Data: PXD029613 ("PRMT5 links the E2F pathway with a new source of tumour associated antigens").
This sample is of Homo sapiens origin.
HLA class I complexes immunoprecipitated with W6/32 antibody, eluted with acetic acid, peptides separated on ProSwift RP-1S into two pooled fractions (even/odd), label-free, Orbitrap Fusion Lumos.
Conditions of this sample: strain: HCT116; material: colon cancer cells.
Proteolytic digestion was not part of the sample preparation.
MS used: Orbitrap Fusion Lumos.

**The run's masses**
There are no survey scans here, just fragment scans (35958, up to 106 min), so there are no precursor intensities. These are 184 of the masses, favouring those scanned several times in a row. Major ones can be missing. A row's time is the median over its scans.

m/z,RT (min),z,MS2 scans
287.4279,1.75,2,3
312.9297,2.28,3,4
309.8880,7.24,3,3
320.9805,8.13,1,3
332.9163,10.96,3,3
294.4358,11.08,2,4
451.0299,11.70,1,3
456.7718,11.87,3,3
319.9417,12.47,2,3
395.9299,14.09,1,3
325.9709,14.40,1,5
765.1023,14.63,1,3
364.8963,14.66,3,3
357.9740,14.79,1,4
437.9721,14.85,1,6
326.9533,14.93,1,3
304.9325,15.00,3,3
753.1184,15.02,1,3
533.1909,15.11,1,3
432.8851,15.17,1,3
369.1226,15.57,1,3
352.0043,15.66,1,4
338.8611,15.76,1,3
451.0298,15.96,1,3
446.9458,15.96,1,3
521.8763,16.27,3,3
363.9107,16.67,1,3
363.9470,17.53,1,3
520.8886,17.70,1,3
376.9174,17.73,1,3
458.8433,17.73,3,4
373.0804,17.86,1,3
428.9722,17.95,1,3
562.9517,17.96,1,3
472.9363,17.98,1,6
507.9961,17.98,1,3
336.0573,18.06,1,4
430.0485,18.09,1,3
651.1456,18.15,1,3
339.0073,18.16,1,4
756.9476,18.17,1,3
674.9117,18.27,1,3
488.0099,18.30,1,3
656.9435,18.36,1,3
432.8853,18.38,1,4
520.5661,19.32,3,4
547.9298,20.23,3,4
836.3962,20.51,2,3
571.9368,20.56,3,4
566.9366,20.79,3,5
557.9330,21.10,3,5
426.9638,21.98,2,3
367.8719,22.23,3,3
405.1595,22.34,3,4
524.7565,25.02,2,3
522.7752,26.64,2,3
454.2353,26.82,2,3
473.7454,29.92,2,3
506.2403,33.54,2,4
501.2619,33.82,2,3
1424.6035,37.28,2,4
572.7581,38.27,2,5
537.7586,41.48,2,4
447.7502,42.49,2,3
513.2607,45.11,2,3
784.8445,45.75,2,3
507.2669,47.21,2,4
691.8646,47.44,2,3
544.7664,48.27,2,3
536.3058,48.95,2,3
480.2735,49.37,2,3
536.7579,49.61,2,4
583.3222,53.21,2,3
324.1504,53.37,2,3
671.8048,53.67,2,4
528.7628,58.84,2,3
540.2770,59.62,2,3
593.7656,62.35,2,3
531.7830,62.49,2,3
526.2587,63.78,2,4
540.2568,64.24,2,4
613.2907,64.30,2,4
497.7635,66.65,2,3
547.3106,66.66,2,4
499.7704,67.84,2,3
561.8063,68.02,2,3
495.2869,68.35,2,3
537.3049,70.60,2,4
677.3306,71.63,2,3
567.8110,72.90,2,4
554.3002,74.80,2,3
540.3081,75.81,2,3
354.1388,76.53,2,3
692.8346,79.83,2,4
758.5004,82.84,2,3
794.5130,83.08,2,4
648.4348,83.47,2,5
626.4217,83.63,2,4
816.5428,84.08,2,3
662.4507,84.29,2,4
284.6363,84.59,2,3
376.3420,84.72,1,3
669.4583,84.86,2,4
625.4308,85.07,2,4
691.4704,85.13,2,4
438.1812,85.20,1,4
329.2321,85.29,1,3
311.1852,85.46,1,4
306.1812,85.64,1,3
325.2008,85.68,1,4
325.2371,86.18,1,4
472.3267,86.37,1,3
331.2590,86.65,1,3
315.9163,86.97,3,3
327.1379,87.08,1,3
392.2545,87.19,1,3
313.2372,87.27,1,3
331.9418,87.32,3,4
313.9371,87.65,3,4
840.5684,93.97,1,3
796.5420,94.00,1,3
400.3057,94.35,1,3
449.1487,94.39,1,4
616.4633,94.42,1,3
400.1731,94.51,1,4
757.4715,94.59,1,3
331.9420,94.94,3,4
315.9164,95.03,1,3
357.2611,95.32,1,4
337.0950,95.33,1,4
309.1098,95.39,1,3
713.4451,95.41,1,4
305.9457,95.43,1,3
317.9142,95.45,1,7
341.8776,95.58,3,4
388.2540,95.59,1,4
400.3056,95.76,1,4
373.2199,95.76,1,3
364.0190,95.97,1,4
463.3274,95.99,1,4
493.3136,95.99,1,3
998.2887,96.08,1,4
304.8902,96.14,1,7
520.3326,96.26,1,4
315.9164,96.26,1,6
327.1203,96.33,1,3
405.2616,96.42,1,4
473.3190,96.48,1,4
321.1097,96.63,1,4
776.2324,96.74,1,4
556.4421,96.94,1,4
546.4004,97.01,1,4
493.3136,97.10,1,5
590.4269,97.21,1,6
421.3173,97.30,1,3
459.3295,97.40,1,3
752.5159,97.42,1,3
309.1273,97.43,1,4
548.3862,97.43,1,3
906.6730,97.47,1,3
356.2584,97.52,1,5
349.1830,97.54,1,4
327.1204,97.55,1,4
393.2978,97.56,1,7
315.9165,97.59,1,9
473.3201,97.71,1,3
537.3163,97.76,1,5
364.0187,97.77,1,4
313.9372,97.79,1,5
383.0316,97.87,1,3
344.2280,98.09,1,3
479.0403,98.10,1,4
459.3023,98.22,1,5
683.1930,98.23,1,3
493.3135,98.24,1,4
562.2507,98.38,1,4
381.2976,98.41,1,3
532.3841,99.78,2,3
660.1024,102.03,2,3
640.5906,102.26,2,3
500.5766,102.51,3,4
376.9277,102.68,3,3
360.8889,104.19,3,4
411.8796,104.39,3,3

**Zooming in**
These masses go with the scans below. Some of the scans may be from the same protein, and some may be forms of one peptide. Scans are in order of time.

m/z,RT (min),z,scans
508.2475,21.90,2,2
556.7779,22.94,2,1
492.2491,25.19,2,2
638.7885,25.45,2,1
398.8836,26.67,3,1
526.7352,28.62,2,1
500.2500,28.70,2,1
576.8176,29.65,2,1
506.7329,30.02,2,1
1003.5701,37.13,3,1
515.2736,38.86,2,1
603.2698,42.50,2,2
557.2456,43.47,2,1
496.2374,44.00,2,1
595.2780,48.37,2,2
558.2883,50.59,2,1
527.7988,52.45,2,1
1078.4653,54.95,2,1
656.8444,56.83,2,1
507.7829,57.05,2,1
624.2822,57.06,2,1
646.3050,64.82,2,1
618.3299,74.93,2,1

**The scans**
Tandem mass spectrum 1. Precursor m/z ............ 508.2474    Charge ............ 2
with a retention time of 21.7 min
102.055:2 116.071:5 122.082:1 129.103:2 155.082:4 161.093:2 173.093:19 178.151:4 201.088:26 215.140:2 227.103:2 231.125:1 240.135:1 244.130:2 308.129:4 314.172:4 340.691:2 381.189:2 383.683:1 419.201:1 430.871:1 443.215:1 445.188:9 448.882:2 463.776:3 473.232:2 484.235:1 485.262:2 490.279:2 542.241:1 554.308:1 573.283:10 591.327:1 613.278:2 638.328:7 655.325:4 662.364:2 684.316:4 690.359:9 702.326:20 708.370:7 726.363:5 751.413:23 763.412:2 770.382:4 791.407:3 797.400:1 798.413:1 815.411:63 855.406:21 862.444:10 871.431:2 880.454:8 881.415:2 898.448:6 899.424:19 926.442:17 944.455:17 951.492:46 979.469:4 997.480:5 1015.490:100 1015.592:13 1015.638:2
Best match: AELEKHM(ox)AA
Probability correct: 0.99
Other candidates: none
Protein: Ribosome-binding protein 1 (RRBP1, Q9P2E9)
Fragment annotation: 102.055 [immonium E]; 161.093 [y2]; 173.093 [a2]; 201.088 [b2]; 244.130 [y3-64]; 308.129 [y3]; 314.172 [b3]; 381.189 [y4-64]; 419.201 [b7-18^2+]; 443.215 [b4]; 445.188 [y4]; 484.235 [internal-KHM(ox)A]; 542.241 [internal-EKHM(ox)]; 573.283 [y5]; 638.328 [y6-64]; 684.316 [y6-18]; 690.359 [b6-18]; 702.326 [y6]; 708.370 [b6]; 751.413 [y7-64]; 791.407 [b7-64]; 797.400 [y7-18]; 815.411 [y7]; 855.406 [b7]; 862.444 [b8-64]; 880.454 [y8-64]; 898.448 [a8]; 926.442 [b8]; 944.455 [y8]; 1015.490 [prec]

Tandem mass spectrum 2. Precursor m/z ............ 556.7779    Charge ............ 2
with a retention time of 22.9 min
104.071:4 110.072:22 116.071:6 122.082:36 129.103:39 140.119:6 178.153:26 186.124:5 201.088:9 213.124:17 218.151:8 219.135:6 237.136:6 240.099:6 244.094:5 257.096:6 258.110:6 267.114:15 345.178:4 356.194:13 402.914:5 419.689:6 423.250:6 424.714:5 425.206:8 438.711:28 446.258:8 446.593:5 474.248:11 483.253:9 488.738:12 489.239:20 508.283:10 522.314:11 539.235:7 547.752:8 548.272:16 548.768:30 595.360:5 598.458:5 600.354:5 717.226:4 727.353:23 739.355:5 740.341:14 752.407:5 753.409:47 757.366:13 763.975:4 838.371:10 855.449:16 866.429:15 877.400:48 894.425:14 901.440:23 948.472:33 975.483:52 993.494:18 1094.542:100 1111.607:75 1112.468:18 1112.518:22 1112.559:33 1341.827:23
Best match: QEKSFHHVT
Probability correct: 0.99
Other candidates: none
Protein: Transformation/transcription domain-associated protein (TRRAP, Q9Y4A5)
Fragment annotation: 110.072 [immonium H]; 219.135 [y2]; 240.099 [b2-18]; 258.110 [b2]; 345.178 [internal-EKS]; 356.194 [y3]; 438.711 [b7-18^2+]; 488.738 [b8-17^2+]; 548.272 [prec-17^2+]; 727.353 [y6]; 739.355 [b6-18]; 740.341 [b6-17]; 757.366 [b6]; 855.449 [y7]; 866.429 [a7]; 877.400 [b7-17]; 894.425 [b7]; 975.483 [b8-18]; 993.494 [b8]; 1112.559 [prec]

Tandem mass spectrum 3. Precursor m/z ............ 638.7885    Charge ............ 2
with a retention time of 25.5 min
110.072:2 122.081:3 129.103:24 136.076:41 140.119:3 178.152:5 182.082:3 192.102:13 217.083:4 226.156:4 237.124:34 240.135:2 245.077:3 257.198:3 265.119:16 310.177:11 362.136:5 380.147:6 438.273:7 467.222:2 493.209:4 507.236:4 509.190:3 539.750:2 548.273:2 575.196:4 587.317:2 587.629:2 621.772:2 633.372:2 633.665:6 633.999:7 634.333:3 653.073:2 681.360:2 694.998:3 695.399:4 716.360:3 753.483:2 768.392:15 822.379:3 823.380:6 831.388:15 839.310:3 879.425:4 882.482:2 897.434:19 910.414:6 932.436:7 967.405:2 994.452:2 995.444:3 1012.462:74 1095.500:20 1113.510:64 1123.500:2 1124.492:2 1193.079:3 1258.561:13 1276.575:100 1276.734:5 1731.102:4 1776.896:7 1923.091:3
Best match: YTDESNEKKY
Probability correct: 0.99
Other candidates: none
Protein: Leucyl-cystinyl aminopeptidase (LNPEP, Q9UIQ6)
Fragment annotation: 136.076 [immonium Y]; 182.082 [y1]; 217.083 [internal-TD]; 237.124 [a2]; 245.077 [internal-DE]; 257.198 [internal-KK]; 265.119 [b2]; 310.177 [y2]; 362.136 [b3-18]; 380.147 [b3]; 438.273 [y3]; 509.190 [b4]; 681.360 [y5]; 768.392 [y6]; 839.310 [b7]; 879.425 [y7-18]; 897.434 [y7]; 967.405 [b8]; 994.452 [y8-18]; 995.444 [y8-17]; 1012.462 [y8]; 1095.500 [b9]; 1113.510 [y9]; 1276.575 [prec]

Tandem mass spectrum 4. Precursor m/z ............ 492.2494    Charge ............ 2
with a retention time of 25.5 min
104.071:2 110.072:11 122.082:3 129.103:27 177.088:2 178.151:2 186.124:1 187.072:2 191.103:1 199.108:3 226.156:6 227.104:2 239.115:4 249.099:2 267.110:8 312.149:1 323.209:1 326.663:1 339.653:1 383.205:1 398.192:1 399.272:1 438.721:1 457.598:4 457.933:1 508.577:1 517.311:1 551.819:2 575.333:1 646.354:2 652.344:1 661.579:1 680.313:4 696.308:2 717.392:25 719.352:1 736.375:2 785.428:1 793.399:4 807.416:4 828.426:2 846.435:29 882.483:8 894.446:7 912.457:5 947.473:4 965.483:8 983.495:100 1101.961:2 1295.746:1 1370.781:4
Best match: HEAERIASA
Probability correct: 0.99
Other candidates: none
Protein: Laminin subunit gamma-1 (LAMC1, P11047)
Fragment annotation: 110.072 [immonium H]; 177.088 [y2]; 239.115 [a2]; 249.099 [b2-18]; 267.110 [b2]; 312.149 [b5^2+]; 438.721 [b8-18^2+]; 517.311 [y5]; 646.354 [y6]; 717.392 [y7]; 719.352 [b6-17]; 736.375 [b6]; 807.416 [b7]; 828.426 [y8-18]; 846.435 [y8]; 894.446 [b8]; 983.495 [prec]

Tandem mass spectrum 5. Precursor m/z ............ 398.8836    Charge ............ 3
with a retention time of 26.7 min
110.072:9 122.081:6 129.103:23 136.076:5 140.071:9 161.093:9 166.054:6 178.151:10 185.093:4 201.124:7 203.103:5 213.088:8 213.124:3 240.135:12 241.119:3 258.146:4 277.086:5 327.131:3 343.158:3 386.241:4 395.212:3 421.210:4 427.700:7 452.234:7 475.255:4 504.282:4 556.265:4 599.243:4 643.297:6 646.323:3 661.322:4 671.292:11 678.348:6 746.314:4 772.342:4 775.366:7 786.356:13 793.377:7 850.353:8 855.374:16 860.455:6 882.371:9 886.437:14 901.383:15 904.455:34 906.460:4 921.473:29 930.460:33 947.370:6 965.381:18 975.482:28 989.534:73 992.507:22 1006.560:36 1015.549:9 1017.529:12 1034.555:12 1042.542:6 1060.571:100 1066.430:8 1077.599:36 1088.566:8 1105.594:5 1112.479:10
Best match: KEKYEKDIAA
Probability correct: 0.99
Other candidates: none
Protein: High mobility group protein B1 (HMGB1, P09429) (or a close relative)
Fragment annotation: 136.076 [immonium Y]; 161.093 [y2]; 240.135 [b2-18]; 241.119 [b2-17]; 258.146 [b2]; 386.241 [b3]; 395.212 [b6-17^2+]; 452.234 [b7-18^2+]; 661.322 [b5-17]; 678.348 [b5]; 921.473 [b7]; 1006.560 [a8]; 1017.529 [b8-17]; 1034.555 [b8]; 1077.599 [a9]; 1088.566 [b9-17]; 1105.594 [b9]

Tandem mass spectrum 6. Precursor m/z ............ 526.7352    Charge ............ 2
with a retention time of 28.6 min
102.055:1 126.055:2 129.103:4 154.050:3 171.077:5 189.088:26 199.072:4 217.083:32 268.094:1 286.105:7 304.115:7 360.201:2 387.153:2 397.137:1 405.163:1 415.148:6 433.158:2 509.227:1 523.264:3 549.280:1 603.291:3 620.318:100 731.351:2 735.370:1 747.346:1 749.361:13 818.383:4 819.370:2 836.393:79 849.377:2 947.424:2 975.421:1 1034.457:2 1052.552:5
Best match: SESEPYRNA
Probability correct: 0.99
Other candidates: none
Protein: E3 ubiquitin-protein ligase UBR5 (UBR5, O95071)
Fragment annotation: 102.055 [immonium E]; 189.088 [a2]; 199.072 [b2-18]; 217.083 [b2]; 286.105 [b3-18]; 304.115 [b3]; 360.201 [y3]; 405.163 [a4]; 415.148 [b4-18]; 433.158 [b4]; 523.264 [y4]; 603.291 [y5-17]; 620.318 [y5]; 731.351 [y6-18]; 749.361 [y6]; 818.383 [y7-18]; 819.370 [y7-17]; 836.393 [y7]; 849.377 [b7]; 947.424 [y8-18]

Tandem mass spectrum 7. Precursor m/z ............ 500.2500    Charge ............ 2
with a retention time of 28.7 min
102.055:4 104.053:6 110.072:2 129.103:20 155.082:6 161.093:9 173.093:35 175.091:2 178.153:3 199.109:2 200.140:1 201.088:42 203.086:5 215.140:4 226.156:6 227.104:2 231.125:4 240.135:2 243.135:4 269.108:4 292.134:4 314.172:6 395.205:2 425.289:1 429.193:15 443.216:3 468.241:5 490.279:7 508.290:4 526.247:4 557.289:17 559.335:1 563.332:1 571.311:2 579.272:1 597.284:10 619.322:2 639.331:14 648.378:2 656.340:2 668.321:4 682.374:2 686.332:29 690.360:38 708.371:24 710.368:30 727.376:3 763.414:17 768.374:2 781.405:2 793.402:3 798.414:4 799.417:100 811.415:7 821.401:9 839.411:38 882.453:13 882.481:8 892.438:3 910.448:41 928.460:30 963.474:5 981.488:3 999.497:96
Relative to scan 1, this peptide measures about 15.99 Da lighter. The peaks in common include scan 1's b2, b3, b4, b6 and y2. Moved by the same mass: scan 1's b7 to 839.411, b8 to 910.448, y3 to 292.134, y4 to 429.193, y5 to 557.289.
Best match: AELEKHMAA
Probability correct: 0.99
Other candidates: none
Protein: Ribosome-binding protein 1 (RRBP1, Q9P2E9)
Fragment annotation: 102.055 [immonium E]; 104.053 [immonium M]; 110.072 [immonium H]; 161.093 [y2]; 173.093 [a2]; 175.091 [internal-MA-28]; 201.088 [b2]; 203.086 [internal-MA]; 215.140 [internal-EL-28]; 243.135 [internal-EL]; 269.108 [internal-HM]; 292.134 [y3]; 314.172 [b3]; 395.205 [internal-EKH]; 429.193 [y4]; 443.216 [b4]; 468.241 [internal-KHMA]; 508.290 [internal-LEKH]; 526.247 [internal-EKHM]; 557.289 [y5]; 571.311 [b5]; 668.321 [y6-18]; 686.332 [y6]; 690.360 [b6-18]; 708.371 [b6]; 781.405 [y7-18]; 799.417 [y7]; 811.415 [a7]; 821.401 [b7-18]; 839.411 [b7]; 882.453 [a8]; 892.438 [b8-18]; 910.448 [b8]; 928.460 [y8]; 999.497 [prec]

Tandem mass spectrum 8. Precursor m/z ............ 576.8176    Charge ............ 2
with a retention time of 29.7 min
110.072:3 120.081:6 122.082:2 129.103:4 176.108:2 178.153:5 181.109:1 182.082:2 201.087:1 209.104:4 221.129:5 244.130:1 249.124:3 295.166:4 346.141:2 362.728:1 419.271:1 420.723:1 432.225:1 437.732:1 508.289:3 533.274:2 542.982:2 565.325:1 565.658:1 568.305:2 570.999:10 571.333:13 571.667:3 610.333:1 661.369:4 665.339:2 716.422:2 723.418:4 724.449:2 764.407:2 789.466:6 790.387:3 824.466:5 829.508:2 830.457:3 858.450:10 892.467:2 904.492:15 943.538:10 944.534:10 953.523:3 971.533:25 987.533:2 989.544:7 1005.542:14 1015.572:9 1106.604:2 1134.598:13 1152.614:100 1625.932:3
Best match: HADLHRLKY
Probability correct: 0.90
Other candidates: none
Protein: Ectonucleoside triphosphate diphosphohydrolase 4 (ENTPD4, Q9Y227)
Fragment annotation: 110.072 [immonium H]; 181.109 [a2]; 182.082 [y1]; 209.104 [b2]; 508.289 [y8^2+]; 568.305 [prec-17^2+]; 716.422 [y5]; 829.508 [y6]; 944.534 [y7]; 1015.572 [y8]
Probably mixed in: FTDKKTHLY/2 at m/z 576.81, with 249.124 [b2]; 295.166 [y2]; 432.225 [y3]; 533.274 [y4]; 661.369 [y5]; 789.466 [y6]; 858.450 [b7]; 904.492 [y7]; 971.533 [b8]; 1005.542 [y8]

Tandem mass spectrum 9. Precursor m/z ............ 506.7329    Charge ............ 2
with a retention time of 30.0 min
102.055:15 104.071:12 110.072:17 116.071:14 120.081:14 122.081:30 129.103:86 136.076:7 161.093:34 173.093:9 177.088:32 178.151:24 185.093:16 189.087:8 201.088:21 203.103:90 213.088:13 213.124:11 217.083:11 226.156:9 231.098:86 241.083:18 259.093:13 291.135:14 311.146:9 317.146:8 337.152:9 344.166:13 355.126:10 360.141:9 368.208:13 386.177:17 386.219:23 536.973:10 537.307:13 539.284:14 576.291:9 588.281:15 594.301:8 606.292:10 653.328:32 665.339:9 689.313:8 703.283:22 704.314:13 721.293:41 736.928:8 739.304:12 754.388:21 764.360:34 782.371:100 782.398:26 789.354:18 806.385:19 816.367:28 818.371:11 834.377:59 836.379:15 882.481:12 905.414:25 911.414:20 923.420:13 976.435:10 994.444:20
Best match: TEENKSFSA
Probability correct: 0.99
Other candidates: none
Protein: Serine protease FAM111B (FAM111B, Q6SJ93)
Fragment annotation: 102.055 [immonium E]; 120.081 [immonium F]; 177.088 [y2]; 203.103 [a2]; 213.088 [b2-18]; 231.098 [b2]; 360.141 [b3]; 539.284 [y5]; 653.328 [y6]; 689.313 [b6]; 764.360 [y7-18]; 782.371 [y7]; 818.371 [b7-18]; 836.379 [b7]; 911.414 [y8]; 923.420 [b8]

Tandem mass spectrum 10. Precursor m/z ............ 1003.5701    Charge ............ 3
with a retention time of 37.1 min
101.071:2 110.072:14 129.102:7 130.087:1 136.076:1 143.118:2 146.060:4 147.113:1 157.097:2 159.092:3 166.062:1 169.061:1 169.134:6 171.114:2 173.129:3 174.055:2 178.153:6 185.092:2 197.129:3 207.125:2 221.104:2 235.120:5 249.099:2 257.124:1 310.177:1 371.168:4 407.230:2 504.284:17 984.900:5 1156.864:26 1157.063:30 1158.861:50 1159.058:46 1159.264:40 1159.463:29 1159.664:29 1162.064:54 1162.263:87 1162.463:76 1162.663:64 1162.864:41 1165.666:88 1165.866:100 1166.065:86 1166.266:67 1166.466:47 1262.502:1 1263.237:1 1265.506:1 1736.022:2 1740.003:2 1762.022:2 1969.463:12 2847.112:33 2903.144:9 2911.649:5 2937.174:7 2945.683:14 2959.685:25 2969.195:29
Best match: unidentified

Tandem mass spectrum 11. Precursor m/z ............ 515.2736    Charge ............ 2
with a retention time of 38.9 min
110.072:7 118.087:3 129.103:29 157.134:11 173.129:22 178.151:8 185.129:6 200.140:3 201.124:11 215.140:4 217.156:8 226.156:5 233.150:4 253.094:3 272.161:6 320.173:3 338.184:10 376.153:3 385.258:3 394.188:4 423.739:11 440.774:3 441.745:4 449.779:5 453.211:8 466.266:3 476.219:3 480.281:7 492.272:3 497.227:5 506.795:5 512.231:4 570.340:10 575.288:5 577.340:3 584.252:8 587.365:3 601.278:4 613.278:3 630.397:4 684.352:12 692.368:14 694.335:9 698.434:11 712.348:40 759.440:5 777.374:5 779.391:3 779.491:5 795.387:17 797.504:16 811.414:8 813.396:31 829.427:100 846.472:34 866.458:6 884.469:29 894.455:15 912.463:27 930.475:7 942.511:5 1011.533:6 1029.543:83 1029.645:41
Best match: SLHDMKTVV
Probability correct: 0.99
Other candidates: none
Protein: Transformation/transcription domain-associated protein (TRRAP, Q9Y4A5)
Fragment annotation: 110.072 [immonium H]; 118.087 [y1]; 173.129 [a2]; 201.124 [b2]; 215.140 [y4-17^2+]; 217.156 [y2]; 253.094 [internal-HD]; 320.173 [b3-18]; 338.184 [b3]; 453.211 [b4]; 476.219 [internal-DMKT]; 512.231 [internal-HDMK]; 577.340 [y5]; 584.252 [b5]; 684.352 [a6]; 692.368 [y6]; 694.335 [b6-18]; 712.348 [b6]; 795.387 [b7-18]; 811.414 [y7-18]; 813.396 [b7]; 829.427 [y7]; 884.469 [a8]; 894.455 [b8-18]; 912.463 [b8]; 942.511 [y8]; 1029.543 [prec]

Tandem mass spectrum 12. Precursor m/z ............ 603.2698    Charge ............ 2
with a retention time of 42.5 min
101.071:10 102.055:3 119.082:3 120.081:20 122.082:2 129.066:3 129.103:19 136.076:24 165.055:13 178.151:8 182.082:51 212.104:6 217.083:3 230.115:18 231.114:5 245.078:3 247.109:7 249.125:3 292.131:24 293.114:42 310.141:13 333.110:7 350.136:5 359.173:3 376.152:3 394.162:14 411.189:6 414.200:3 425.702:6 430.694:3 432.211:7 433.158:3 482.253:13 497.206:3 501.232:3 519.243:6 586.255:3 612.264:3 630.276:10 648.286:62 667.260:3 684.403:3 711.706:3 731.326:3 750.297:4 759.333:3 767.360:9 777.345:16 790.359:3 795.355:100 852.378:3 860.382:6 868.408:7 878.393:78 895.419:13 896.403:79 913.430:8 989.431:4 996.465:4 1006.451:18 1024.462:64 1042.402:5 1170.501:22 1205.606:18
Best match: KSSESEFTQY
Probability correct: 0.99
Other candidates: none
Protein: Protein ITPRID2 (ITPRID2, P28290)
Fragment annotation: 101.071 [immonium Q]; 102.055 [immonium E]; 120.081 [immonium F]; 136.076 [immonium Y]; 182.082 [y1]; 212.104 [internal-TQ-18]; 217.083 [internal-SE]; 230.115 [internal-TQ]; 231.114 [internal-FT-18]; 249.125 [internal-FT]; 292.131 [y2-18]; 293.114 [y2-17]; 310.141 [y2]; 394.162 [y3-17]; 411.189 [y3]; 414.200 [b4-18]; 432.211 [b4]; 433.158 [internal-SESE]; 501.232 [b5-18]; 519.243 [b5]; 630.276 [b6-18]; 648.286 [b6]; 767.360 [a7]; 777.345 [b7-18]; 795.355 [b7]; 868.408 [a8]; 878.393 [b8-18]; 896.403 [b8]; 996.465 [a9]; 1006.451 [b9-18]; 1024.462 [b9]

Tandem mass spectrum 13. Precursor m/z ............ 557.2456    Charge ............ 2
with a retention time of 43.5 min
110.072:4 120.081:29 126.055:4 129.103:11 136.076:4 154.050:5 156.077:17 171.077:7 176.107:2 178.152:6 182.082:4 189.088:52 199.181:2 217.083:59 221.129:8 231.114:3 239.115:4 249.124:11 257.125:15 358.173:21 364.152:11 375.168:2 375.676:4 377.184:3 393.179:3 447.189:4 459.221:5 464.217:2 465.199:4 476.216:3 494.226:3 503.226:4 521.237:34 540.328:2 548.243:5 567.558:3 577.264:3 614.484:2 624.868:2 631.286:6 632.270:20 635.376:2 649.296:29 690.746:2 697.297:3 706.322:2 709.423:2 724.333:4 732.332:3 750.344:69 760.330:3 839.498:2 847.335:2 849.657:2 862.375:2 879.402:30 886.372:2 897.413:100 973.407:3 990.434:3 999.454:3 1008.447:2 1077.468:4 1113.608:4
Best match: SEFTQYTTH
Probability correct: 0.99
Other candidates: none
Protein: Protein ITPRID2 (ITPRID2, P28290)
Fragment annotation: 110.072 [immonium H]; 120.081 [immonium F]; 136.076 [immonium Y]; 156.077 [y1]; 189.088 [a2]; 217.083 [b2]; 221.129 [internal-FT-28]; 231.114 [internal-FT-18]; 239.115 [y2-18]; 249.124 [internal-FT]; 257.125 [y2]; 358.173 [y3]; 364.152 [b3]; 375.168 [internal-TQY-18]; 375.676 [y6^2+]; 377.184 [internal-FTQ]; 393.179 [internal-TQY]; 447.189 [b4-18]; 465.199 [b4]; 494.226 [internal-TQYT]; 503.226 [y4-18]; 521.237 [y4]; 548.243 [prec-18^2+]; 631.286 [y5-18]; 632.270 [y5-17]; 649.296 [y5]; 732.332 [y6-18]; 750.344 [y6]; 879.402 [y7-18]; 897.413 [y7]; 1008.447 [y8-18]

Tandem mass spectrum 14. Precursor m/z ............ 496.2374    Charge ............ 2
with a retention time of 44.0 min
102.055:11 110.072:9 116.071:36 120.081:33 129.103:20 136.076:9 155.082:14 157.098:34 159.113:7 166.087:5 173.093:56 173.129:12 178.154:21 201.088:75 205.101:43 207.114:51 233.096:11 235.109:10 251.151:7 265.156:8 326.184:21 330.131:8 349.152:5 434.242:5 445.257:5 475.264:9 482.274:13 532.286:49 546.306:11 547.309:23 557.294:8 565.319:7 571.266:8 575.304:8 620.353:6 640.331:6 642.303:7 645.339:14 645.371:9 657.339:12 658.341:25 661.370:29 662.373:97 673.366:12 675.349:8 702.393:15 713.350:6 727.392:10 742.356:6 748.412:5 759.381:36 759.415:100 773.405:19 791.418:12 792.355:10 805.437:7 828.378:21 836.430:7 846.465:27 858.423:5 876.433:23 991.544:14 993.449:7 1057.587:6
Best match: TMNYGVHAV
Probability correct: 0.90
Other candidates: none
Protein: Very long chain fatty acid elongase 6 (ELOVL6, Q9H5J4)
Fragment annotation: 110.072 [immonium H]; 136.076 [immonium Y]; 205.101 [a2]; 233.096 [b2]; 326.184 [y3]; 482.274 [y5]; 645.339 [y6]; 742.356 [y7-17]; 759.381 [y7]

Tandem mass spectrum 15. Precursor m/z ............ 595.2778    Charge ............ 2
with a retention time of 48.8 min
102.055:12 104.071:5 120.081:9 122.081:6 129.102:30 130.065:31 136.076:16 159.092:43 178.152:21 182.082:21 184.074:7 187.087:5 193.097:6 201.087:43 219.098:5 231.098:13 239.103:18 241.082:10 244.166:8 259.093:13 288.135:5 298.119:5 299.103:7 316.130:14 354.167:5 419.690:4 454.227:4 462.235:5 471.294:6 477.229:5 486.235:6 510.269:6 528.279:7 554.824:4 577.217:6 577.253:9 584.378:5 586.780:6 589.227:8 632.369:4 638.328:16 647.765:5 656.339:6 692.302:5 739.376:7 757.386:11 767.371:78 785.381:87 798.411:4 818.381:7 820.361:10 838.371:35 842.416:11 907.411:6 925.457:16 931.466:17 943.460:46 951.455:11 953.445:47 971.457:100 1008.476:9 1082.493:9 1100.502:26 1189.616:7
Best match: EELRQEWEA
Probability correct: 0.99
Other candidates: none
Protein: Protein FAM50A (FAM50A, Q14320) (or a close relative)
Fragment annotation: 102.055 [a1]; 159.092 [immonium W]; 201.087 [y2-18]; 219.098 [y2]; 231.098 [a2]; 241.082 [b2-18]; 259.093 [b2]; 288.135 [internal-EW-28]; 298.119 [internal-EW-18]; 316.130 [internal-EW]; 354.167 [b3-18]; 477.229 [b7-18^2+]; 486.235 [b7^2+]; 510.269 [b4-18]; 528.279 [b4]; 638.328 [b5-18]; 656.339 [b5]; 757.386 [a6]; 767.371 [b6-18]; 785.381 [b6]; 818.381 [y6]; 931.466 [y7]; 943.460 [a7]; 953.445 [b7-18]; 971.457 [b7]; 1082.493 [b8-18]; 1100.502 [b8]

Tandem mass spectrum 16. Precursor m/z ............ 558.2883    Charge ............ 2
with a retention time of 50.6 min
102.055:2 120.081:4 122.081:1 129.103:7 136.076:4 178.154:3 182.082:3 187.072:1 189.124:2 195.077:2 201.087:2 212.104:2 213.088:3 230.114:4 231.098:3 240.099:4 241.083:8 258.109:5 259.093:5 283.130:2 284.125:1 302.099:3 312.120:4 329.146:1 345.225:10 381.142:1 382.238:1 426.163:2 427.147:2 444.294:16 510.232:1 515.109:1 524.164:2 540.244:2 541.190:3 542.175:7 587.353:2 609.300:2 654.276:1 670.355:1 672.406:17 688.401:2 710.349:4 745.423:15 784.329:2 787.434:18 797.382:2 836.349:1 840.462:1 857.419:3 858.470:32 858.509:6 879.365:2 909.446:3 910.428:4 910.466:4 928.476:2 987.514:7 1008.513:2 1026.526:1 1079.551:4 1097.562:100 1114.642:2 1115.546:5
Best match: QEADDIVRVA
Probability correct: 0.99
Other candidates: none
Protein: Laminin subunit gamma-1 (LAMC1, P11047)
Fragment annotation: 102.055 [immonium E]; 187.072 [internal-AD]; 189.124 [y2]; 201.087 [internal-EA]; 230.114 [a2]; 240.099 [b2-18]; 241.083 [b2-17]; 258.109 [b2]; 302.099 [internal-ADD]; 312.120 [b3-17]; 329.146 [b3]; 345.225 [y3]; 426.163 [b4-18]; 427.147 [b4-17]; 444.294 [y4]; 541.190 [b5-18]; 542.175 [b5-17]; 654.276 [b6-18]; 672.406 [y6]; 787.434 [y7]; 840.462 [y8-18]; 858.470 [y8]; 909.446 [b8-18]; 910.428 [b8-17]; 987.514 [y9]; 1008.513 [b9-18]; 1026.526 [b9]
Probably mixed in: EEFTVRDGY/2 at m/z 558.25, with 182.082 [y1]; 259.093 [b2]; 510.232 [y4]; 609.300 [y5]; 710.349 [y6]; 857.419 [y7]

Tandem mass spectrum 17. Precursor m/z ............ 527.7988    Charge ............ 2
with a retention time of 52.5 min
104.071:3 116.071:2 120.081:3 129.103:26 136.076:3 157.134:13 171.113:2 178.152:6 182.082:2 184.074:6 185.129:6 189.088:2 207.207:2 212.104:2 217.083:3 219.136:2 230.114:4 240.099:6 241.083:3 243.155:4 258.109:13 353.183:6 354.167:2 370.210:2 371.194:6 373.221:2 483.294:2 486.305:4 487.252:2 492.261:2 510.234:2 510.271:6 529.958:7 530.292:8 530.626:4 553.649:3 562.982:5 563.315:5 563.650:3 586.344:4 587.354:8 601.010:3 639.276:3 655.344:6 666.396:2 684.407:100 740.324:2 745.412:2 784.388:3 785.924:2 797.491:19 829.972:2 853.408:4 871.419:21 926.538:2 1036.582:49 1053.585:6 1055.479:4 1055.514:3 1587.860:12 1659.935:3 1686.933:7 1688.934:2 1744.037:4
Best match: QELPTIRTP
Probability correct: 0.99
Other candidates: none
Protein: Unconventional prefoldin RPB5 interactor 1 (URI1, O94763)
Fragment annotation: 116.071 [y1]; 230.114 [a2]; 240.099 [b2-18]; 241.083 [b2-17]; 258.109 [b2]; 353.183 [b3-18]; 354.167 [b3-17]; 371.194 [b3]; 373.221 [y3]; 486.305 [y4]; 587.354 [y5]; 666.396 [y6-18]; 684.407 [y6]; 797.491 [y7]; 926.538 [y8]
Probably mixed in: ALSEGDIHTL/2 at m/z 528.27, with 185.129 [b2]; 370.210 [y3]; 483.294 [y4]; 655.344 [y6]; 784.388 [y7]; 871.419 [y8]

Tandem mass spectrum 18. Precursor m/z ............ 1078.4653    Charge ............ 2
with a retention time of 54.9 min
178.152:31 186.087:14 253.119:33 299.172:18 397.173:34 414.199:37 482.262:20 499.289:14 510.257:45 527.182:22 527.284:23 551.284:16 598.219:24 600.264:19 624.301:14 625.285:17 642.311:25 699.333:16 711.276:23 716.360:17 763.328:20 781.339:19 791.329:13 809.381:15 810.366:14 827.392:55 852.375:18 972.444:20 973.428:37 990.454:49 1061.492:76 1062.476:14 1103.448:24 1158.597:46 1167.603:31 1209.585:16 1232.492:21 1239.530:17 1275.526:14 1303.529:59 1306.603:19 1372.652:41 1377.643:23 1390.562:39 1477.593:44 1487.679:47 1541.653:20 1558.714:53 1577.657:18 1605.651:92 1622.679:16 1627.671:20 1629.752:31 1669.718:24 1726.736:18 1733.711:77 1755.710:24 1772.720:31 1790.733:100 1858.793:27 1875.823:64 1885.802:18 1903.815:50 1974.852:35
Best match: YSM(ox)EAADYREASSQQGLAY
Probability correct: 0.99
Other candidates: none
Protein: Src substrate cortactin (CTTN, Q14247)
Fragment annotation: 186.087 [internal-QG]; 253.119 [y2]; 299.172 [internal-QGL]; 527.182 [b4]; 551.284 [y5]; 598.219 [b5]; 1103.448 [b9]; 1209.585 [y11]; 1232.492 [b10]; 1239.530 [b11-64]; 1275.526 [a11]; 1303.529 [b11]; 1372.652 [y12]; 1390.562 [b12]; 1477.593 [b13]; 1487.679 [y13]; 1541.653 [b14-64]; 1558.714 [y14]; 1577.657 [a14]; 1605.651 [b14]; 1629.752 [y15]; 1669.718 [b15-64]; 1726.736 [b16-64]; 1733.711 [b15]; 1772.720 [b16-18]; 1790.733 [b16]; 1875.823 [a17]; 1885.802 [b17-18]; 1903.815 [b17]; 1974.852 [b18]

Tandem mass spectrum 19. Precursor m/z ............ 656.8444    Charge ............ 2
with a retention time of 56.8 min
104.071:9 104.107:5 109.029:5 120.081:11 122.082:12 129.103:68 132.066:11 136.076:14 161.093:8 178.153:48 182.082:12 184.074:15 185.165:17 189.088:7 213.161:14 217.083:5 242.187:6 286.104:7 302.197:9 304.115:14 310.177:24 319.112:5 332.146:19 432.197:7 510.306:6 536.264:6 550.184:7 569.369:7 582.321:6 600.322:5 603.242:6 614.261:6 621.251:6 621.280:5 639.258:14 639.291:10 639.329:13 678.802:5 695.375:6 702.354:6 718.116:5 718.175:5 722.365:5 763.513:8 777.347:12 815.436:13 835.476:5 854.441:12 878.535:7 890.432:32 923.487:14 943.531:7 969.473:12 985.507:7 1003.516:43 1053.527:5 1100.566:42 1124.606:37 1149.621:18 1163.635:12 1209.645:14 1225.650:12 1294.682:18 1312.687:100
Best match: STDMDKVLLKY
Probability correct: 0.99
Other candidates: none
Protein: Myocyte-specific enhancer factor 2A (MEF2A, Q02078) (or a close relative)
Fragment annotation: 136.076 [immonium Y]; 161.093 [a2]; 182.082 [y1]; 189.088 [b2]; 286.104 [b3-18]; 304.115 [b3]; 310.177 [y2]; 550.184 [b5]; 763.513 [y6]; 777.347 [b7]; 878.535 [y7]; 890.432 [b8]; 985.507 [b9-18]; 1003.516 [b9]; 1124.606 [y9]; 1225.650 [y10]; 1312.687 [prec]

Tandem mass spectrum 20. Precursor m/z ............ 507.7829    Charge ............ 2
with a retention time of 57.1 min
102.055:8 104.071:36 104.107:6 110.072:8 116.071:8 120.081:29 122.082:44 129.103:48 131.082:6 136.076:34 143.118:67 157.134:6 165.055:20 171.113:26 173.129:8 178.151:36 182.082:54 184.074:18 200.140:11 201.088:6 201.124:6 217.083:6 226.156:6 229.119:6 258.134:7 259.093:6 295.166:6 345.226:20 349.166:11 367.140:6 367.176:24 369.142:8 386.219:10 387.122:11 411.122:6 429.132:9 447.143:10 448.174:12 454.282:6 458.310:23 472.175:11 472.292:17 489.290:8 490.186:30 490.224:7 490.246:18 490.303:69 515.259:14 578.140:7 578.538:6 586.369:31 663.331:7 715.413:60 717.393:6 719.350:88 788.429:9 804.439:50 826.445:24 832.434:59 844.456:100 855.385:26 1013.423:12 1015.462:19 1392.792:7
Best match: GLEEQLRAV
Probability correct: 0.99
Other candidates: none
Protein: Protein ITPRID2 (ITPRID2, P28290)
Fragment annotation: 102.055 [immonium E]; 143.118 [a2]; 171.113 [b2]; 345.226 [y3]; 458.310 [y4]; 586.369 [y5]; 715.413 [y6]; 826.445 [b7]; 844.456 [y7]

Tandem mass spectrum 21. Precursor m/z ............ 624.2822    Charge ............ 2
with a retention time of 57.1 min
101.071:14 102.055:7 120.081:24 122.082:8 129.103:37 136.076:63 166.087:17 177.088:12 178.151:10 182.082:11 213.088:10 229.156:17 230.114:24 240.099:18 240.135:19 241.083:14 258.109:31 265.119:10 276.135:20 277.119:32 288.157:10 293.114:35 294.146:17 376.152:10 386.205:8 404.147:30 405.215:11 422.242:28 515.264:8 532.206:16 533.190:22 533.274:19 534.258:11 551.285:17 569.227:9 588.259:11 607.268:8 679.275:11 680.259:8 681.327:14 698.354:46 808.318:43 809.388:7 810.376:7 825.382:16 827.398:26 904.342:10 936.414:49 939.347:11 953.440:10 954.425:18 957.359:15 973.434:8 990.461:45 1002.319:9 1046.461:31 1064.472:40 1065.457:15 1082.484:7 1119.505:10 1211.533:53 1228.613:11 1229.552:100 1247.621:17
Best match: QEYEFEKQF
Probability correct: 0.99
Other candidates: none
Protein: Very long chain fatty acid elongase 6 (ELOVL6, Q9H5J4)
Fragment annotation: 101.071 [a1]; 102.055 [immonium E]; 120.081 [immonium F]; 136.076 [immonium Y]; 166.087 [y1]; 230.114 [a2]; 240.099 [b2-18]; 241.083 [b2-17]; 258.109 [b2]; 265.119 [internal-EY-28]; 276.135 [y2-18]; 277.119 [y2-17]; 293.114 [internal-EY]; 294.146 [y2]; 386.205 [internal-EKQ]; 404.147 [b3-17]; 405.215 [y3-17]; 422.242 [y3]; 532.206 [b4-18]; 533.190 [b4-17]; 533.274 [y4-18]; 534.258 [y4-17]; 551.285 [y4]; 569.227 [internal-EYEF]; 679.275 [b5-18]; 680.259 [b5-17]; 681.327 [y5-17]; 698.354 [y5]; 808.318 [b6-18]; 809.388 [y6-18]; 810.376 [y6-17]; 827.398 [y6]; 936.414 [b7-18]; 954.425 [b7]; 973.434 [y7-17]; 990.461 [y7]; 1064.472 [b8-18]; 1065.457 [b8-17]; 1082.484 [b8]; 1119.505 [y8]

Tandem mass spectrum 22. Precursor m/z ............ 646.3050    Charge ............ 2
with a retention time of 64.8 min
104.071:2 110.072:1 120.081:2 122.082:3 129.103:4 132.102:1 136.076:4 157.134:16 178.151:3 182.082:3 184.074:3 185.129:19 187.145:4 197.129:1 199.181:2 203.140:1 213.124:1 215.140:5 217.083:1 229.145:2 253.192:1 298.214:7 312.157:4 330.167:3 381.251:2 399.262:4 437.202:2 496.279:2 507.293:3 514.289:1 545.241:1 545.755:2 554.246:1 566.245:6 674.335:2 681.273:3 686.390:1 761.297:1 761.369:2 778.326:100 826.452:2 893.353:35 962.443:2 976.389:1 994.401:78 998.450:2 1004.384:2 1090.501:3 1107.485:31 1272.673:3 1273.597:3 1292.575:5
Best match: ALITDPDEMRM
Probability correct: 0.99
Other candidates: none
Protein: Protein fem-1 homolog A (FEM1A, Q9BSK4)
Fragment annotation: 157.134 [a2]; 185.129 [b2]; 187.145 [internal-IT-28]; 197.129 [internal-IT-18]; 215.140 [internal-IT]; 217.083 [internal-TD]; 298.214 [b3]; 312.157 [internal-ITD-18]; 330.167 [internal-ITD]; 381.251 [b4-18]; 399.262 [b4]; 437.202 [y3]; 496.279 [b5-18]; 514.289 [b5]; 545.241 [y9-18^2+]; 554.246 [y9^2+]; 566.245 [y4]; 681.273 [y5]; 761.297 [y6-17]; 778.326 [y6]; 893.353 [y7]; 976.389 [y8-18]; 994.401 [y8]; 1107.485 [y9]

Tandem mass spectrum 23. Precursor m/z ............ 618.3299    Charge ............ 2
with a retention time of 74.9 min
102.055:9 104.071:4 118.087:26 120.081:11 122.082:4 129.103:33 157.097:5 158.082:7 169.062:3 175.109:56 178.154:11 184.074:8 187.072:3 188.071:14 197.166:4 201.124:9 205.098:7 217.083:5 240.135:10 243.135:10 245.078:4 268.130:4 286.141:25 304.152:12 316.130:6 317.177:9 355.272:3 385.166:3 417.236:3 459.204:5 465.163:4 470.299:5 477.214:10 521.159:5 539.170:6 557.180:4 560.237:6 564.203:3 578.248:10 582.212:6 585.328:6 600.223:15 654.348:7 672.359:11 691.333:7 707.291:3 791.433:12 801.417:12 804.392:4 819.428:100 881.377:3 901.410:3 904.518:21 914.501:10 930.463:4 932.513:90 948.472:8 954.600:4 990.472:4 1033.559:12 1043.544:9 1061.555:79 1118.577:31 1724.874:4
Best match: KILDDSFIEGV
Probability correct: 0.99
Other candidates: none
Protein: Palmitoyltransferase ZDHHC6 (ZDHHC6, Q9H6R6)
Fragment annotation: 102.055 [immonium E]; 118.087 [y1]; 120.081 [immonium F]; 157.097 [y2-18]; 169.062 [internal-EG-18]; 175.109 [y2]; 187.072 [internal-EG]; 243.135 [internal-IE]; 286.141 [y3-18]; 304.152 [y3]; 355.272 [b3]; 417.236 [y4]; 465.163 [internal-DDSF]; 470.299 [b4]; 585.328 [b5]; 654.348 [b6-18]; 672.359 [b6]; 791.433 [a7]; 801.417 [b7-18]; 819.428 [b7]; 904.518 [a8]; 914.501 [b8-18]; 932.513 [b8]; 1033.559 [a9]; 1043.544 [b9-18]; 1061.555 [b9]; 1118.577 [b10]

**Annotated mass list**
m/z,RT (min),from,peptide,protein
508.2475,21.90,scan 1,AELEKHM(ox)AA,RRBP1
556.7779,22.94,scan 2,QEKSFHHVT,TRRAP
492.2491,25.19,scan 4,HEAERIASA,LAMC1
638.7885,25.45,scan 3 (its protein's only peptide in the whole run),YTDESNEKKY,LNPEP (rests on one peptide)
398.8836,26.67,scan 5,KEKYEKDIAA,HMGB1 (or a close relative)
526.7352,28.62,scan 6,SESEPYRNA,UBR5
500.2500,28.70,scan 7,AELEKHMAA,RRBP1
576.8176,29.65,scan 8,HADLHRLKY,ENTPD4
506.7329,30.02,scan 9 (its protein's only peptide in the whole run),TEENKSFSA,FAM111B (rests on one peptide)
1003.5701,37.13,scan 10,no label,-
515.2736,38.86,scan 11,SLHDMKTVV,TRRAP
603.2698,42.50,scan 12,KSSESEFTQY,ITPRID2
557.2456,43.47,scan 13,SEFTQYTTH,ITPRID2
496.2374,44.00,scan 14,TMNYGVHAV,ELOVL6
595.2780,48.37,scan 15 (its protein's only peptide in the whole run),EELRQEWEA,FAM50A (or a close relative) (rests on one peptide)
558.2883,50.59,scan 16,QEADDIVRVA,LAMC1
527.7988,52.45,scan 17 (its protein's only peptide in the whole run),QELPTIRTP,URI1 (rests on one peptide)
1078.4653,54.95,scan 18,YSM(ox)EAADYREASSQQGLAY,CTTN
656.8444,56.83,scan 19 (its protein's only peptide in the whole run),STDMDKVLLKY,MEF2A (or a close relative) (rests on one peptide)
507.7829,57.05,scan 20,GLEEQLRAV,ITPRID2
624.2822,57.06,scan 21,QEYEFEKQF,ELOVL6
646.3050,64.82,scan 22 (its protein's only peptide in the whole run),ALITDPDEMRM,FEM1A (rests on one peptide)
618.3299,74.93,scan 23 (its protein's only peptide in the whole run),KILDDSFIEGV,ZDHHC6 (rests on one peptide)

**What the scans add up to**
- Scans 2 and 11: 2 peptides of Transformation/transcription domain-associated protein (TRRAP, Q9Y4A5). These scans cover residues 1234-1242 and 2963-2971 of its 3859 residues.
- Scans 4 and 16: 2 peptides of Laminin subunit gamma-1 (LAMC1, P11047). These scans cover residues 1192-1201 and 1427-1435 of its 1609 residues.
- Scans 12, 13 and 20: 3 peptides of Protein ITPRID2 (ITPRID2, P28290). These scans cover residues 648-660 and 1028-1036 of its 1259 residues.
- Scans 14 and 21: 2 peptides of Very long chain fatty acid elongase 6 (ELOVL6, Q9H5J4). These scans cover residues 9-17 and 168-176 of its 265 residues.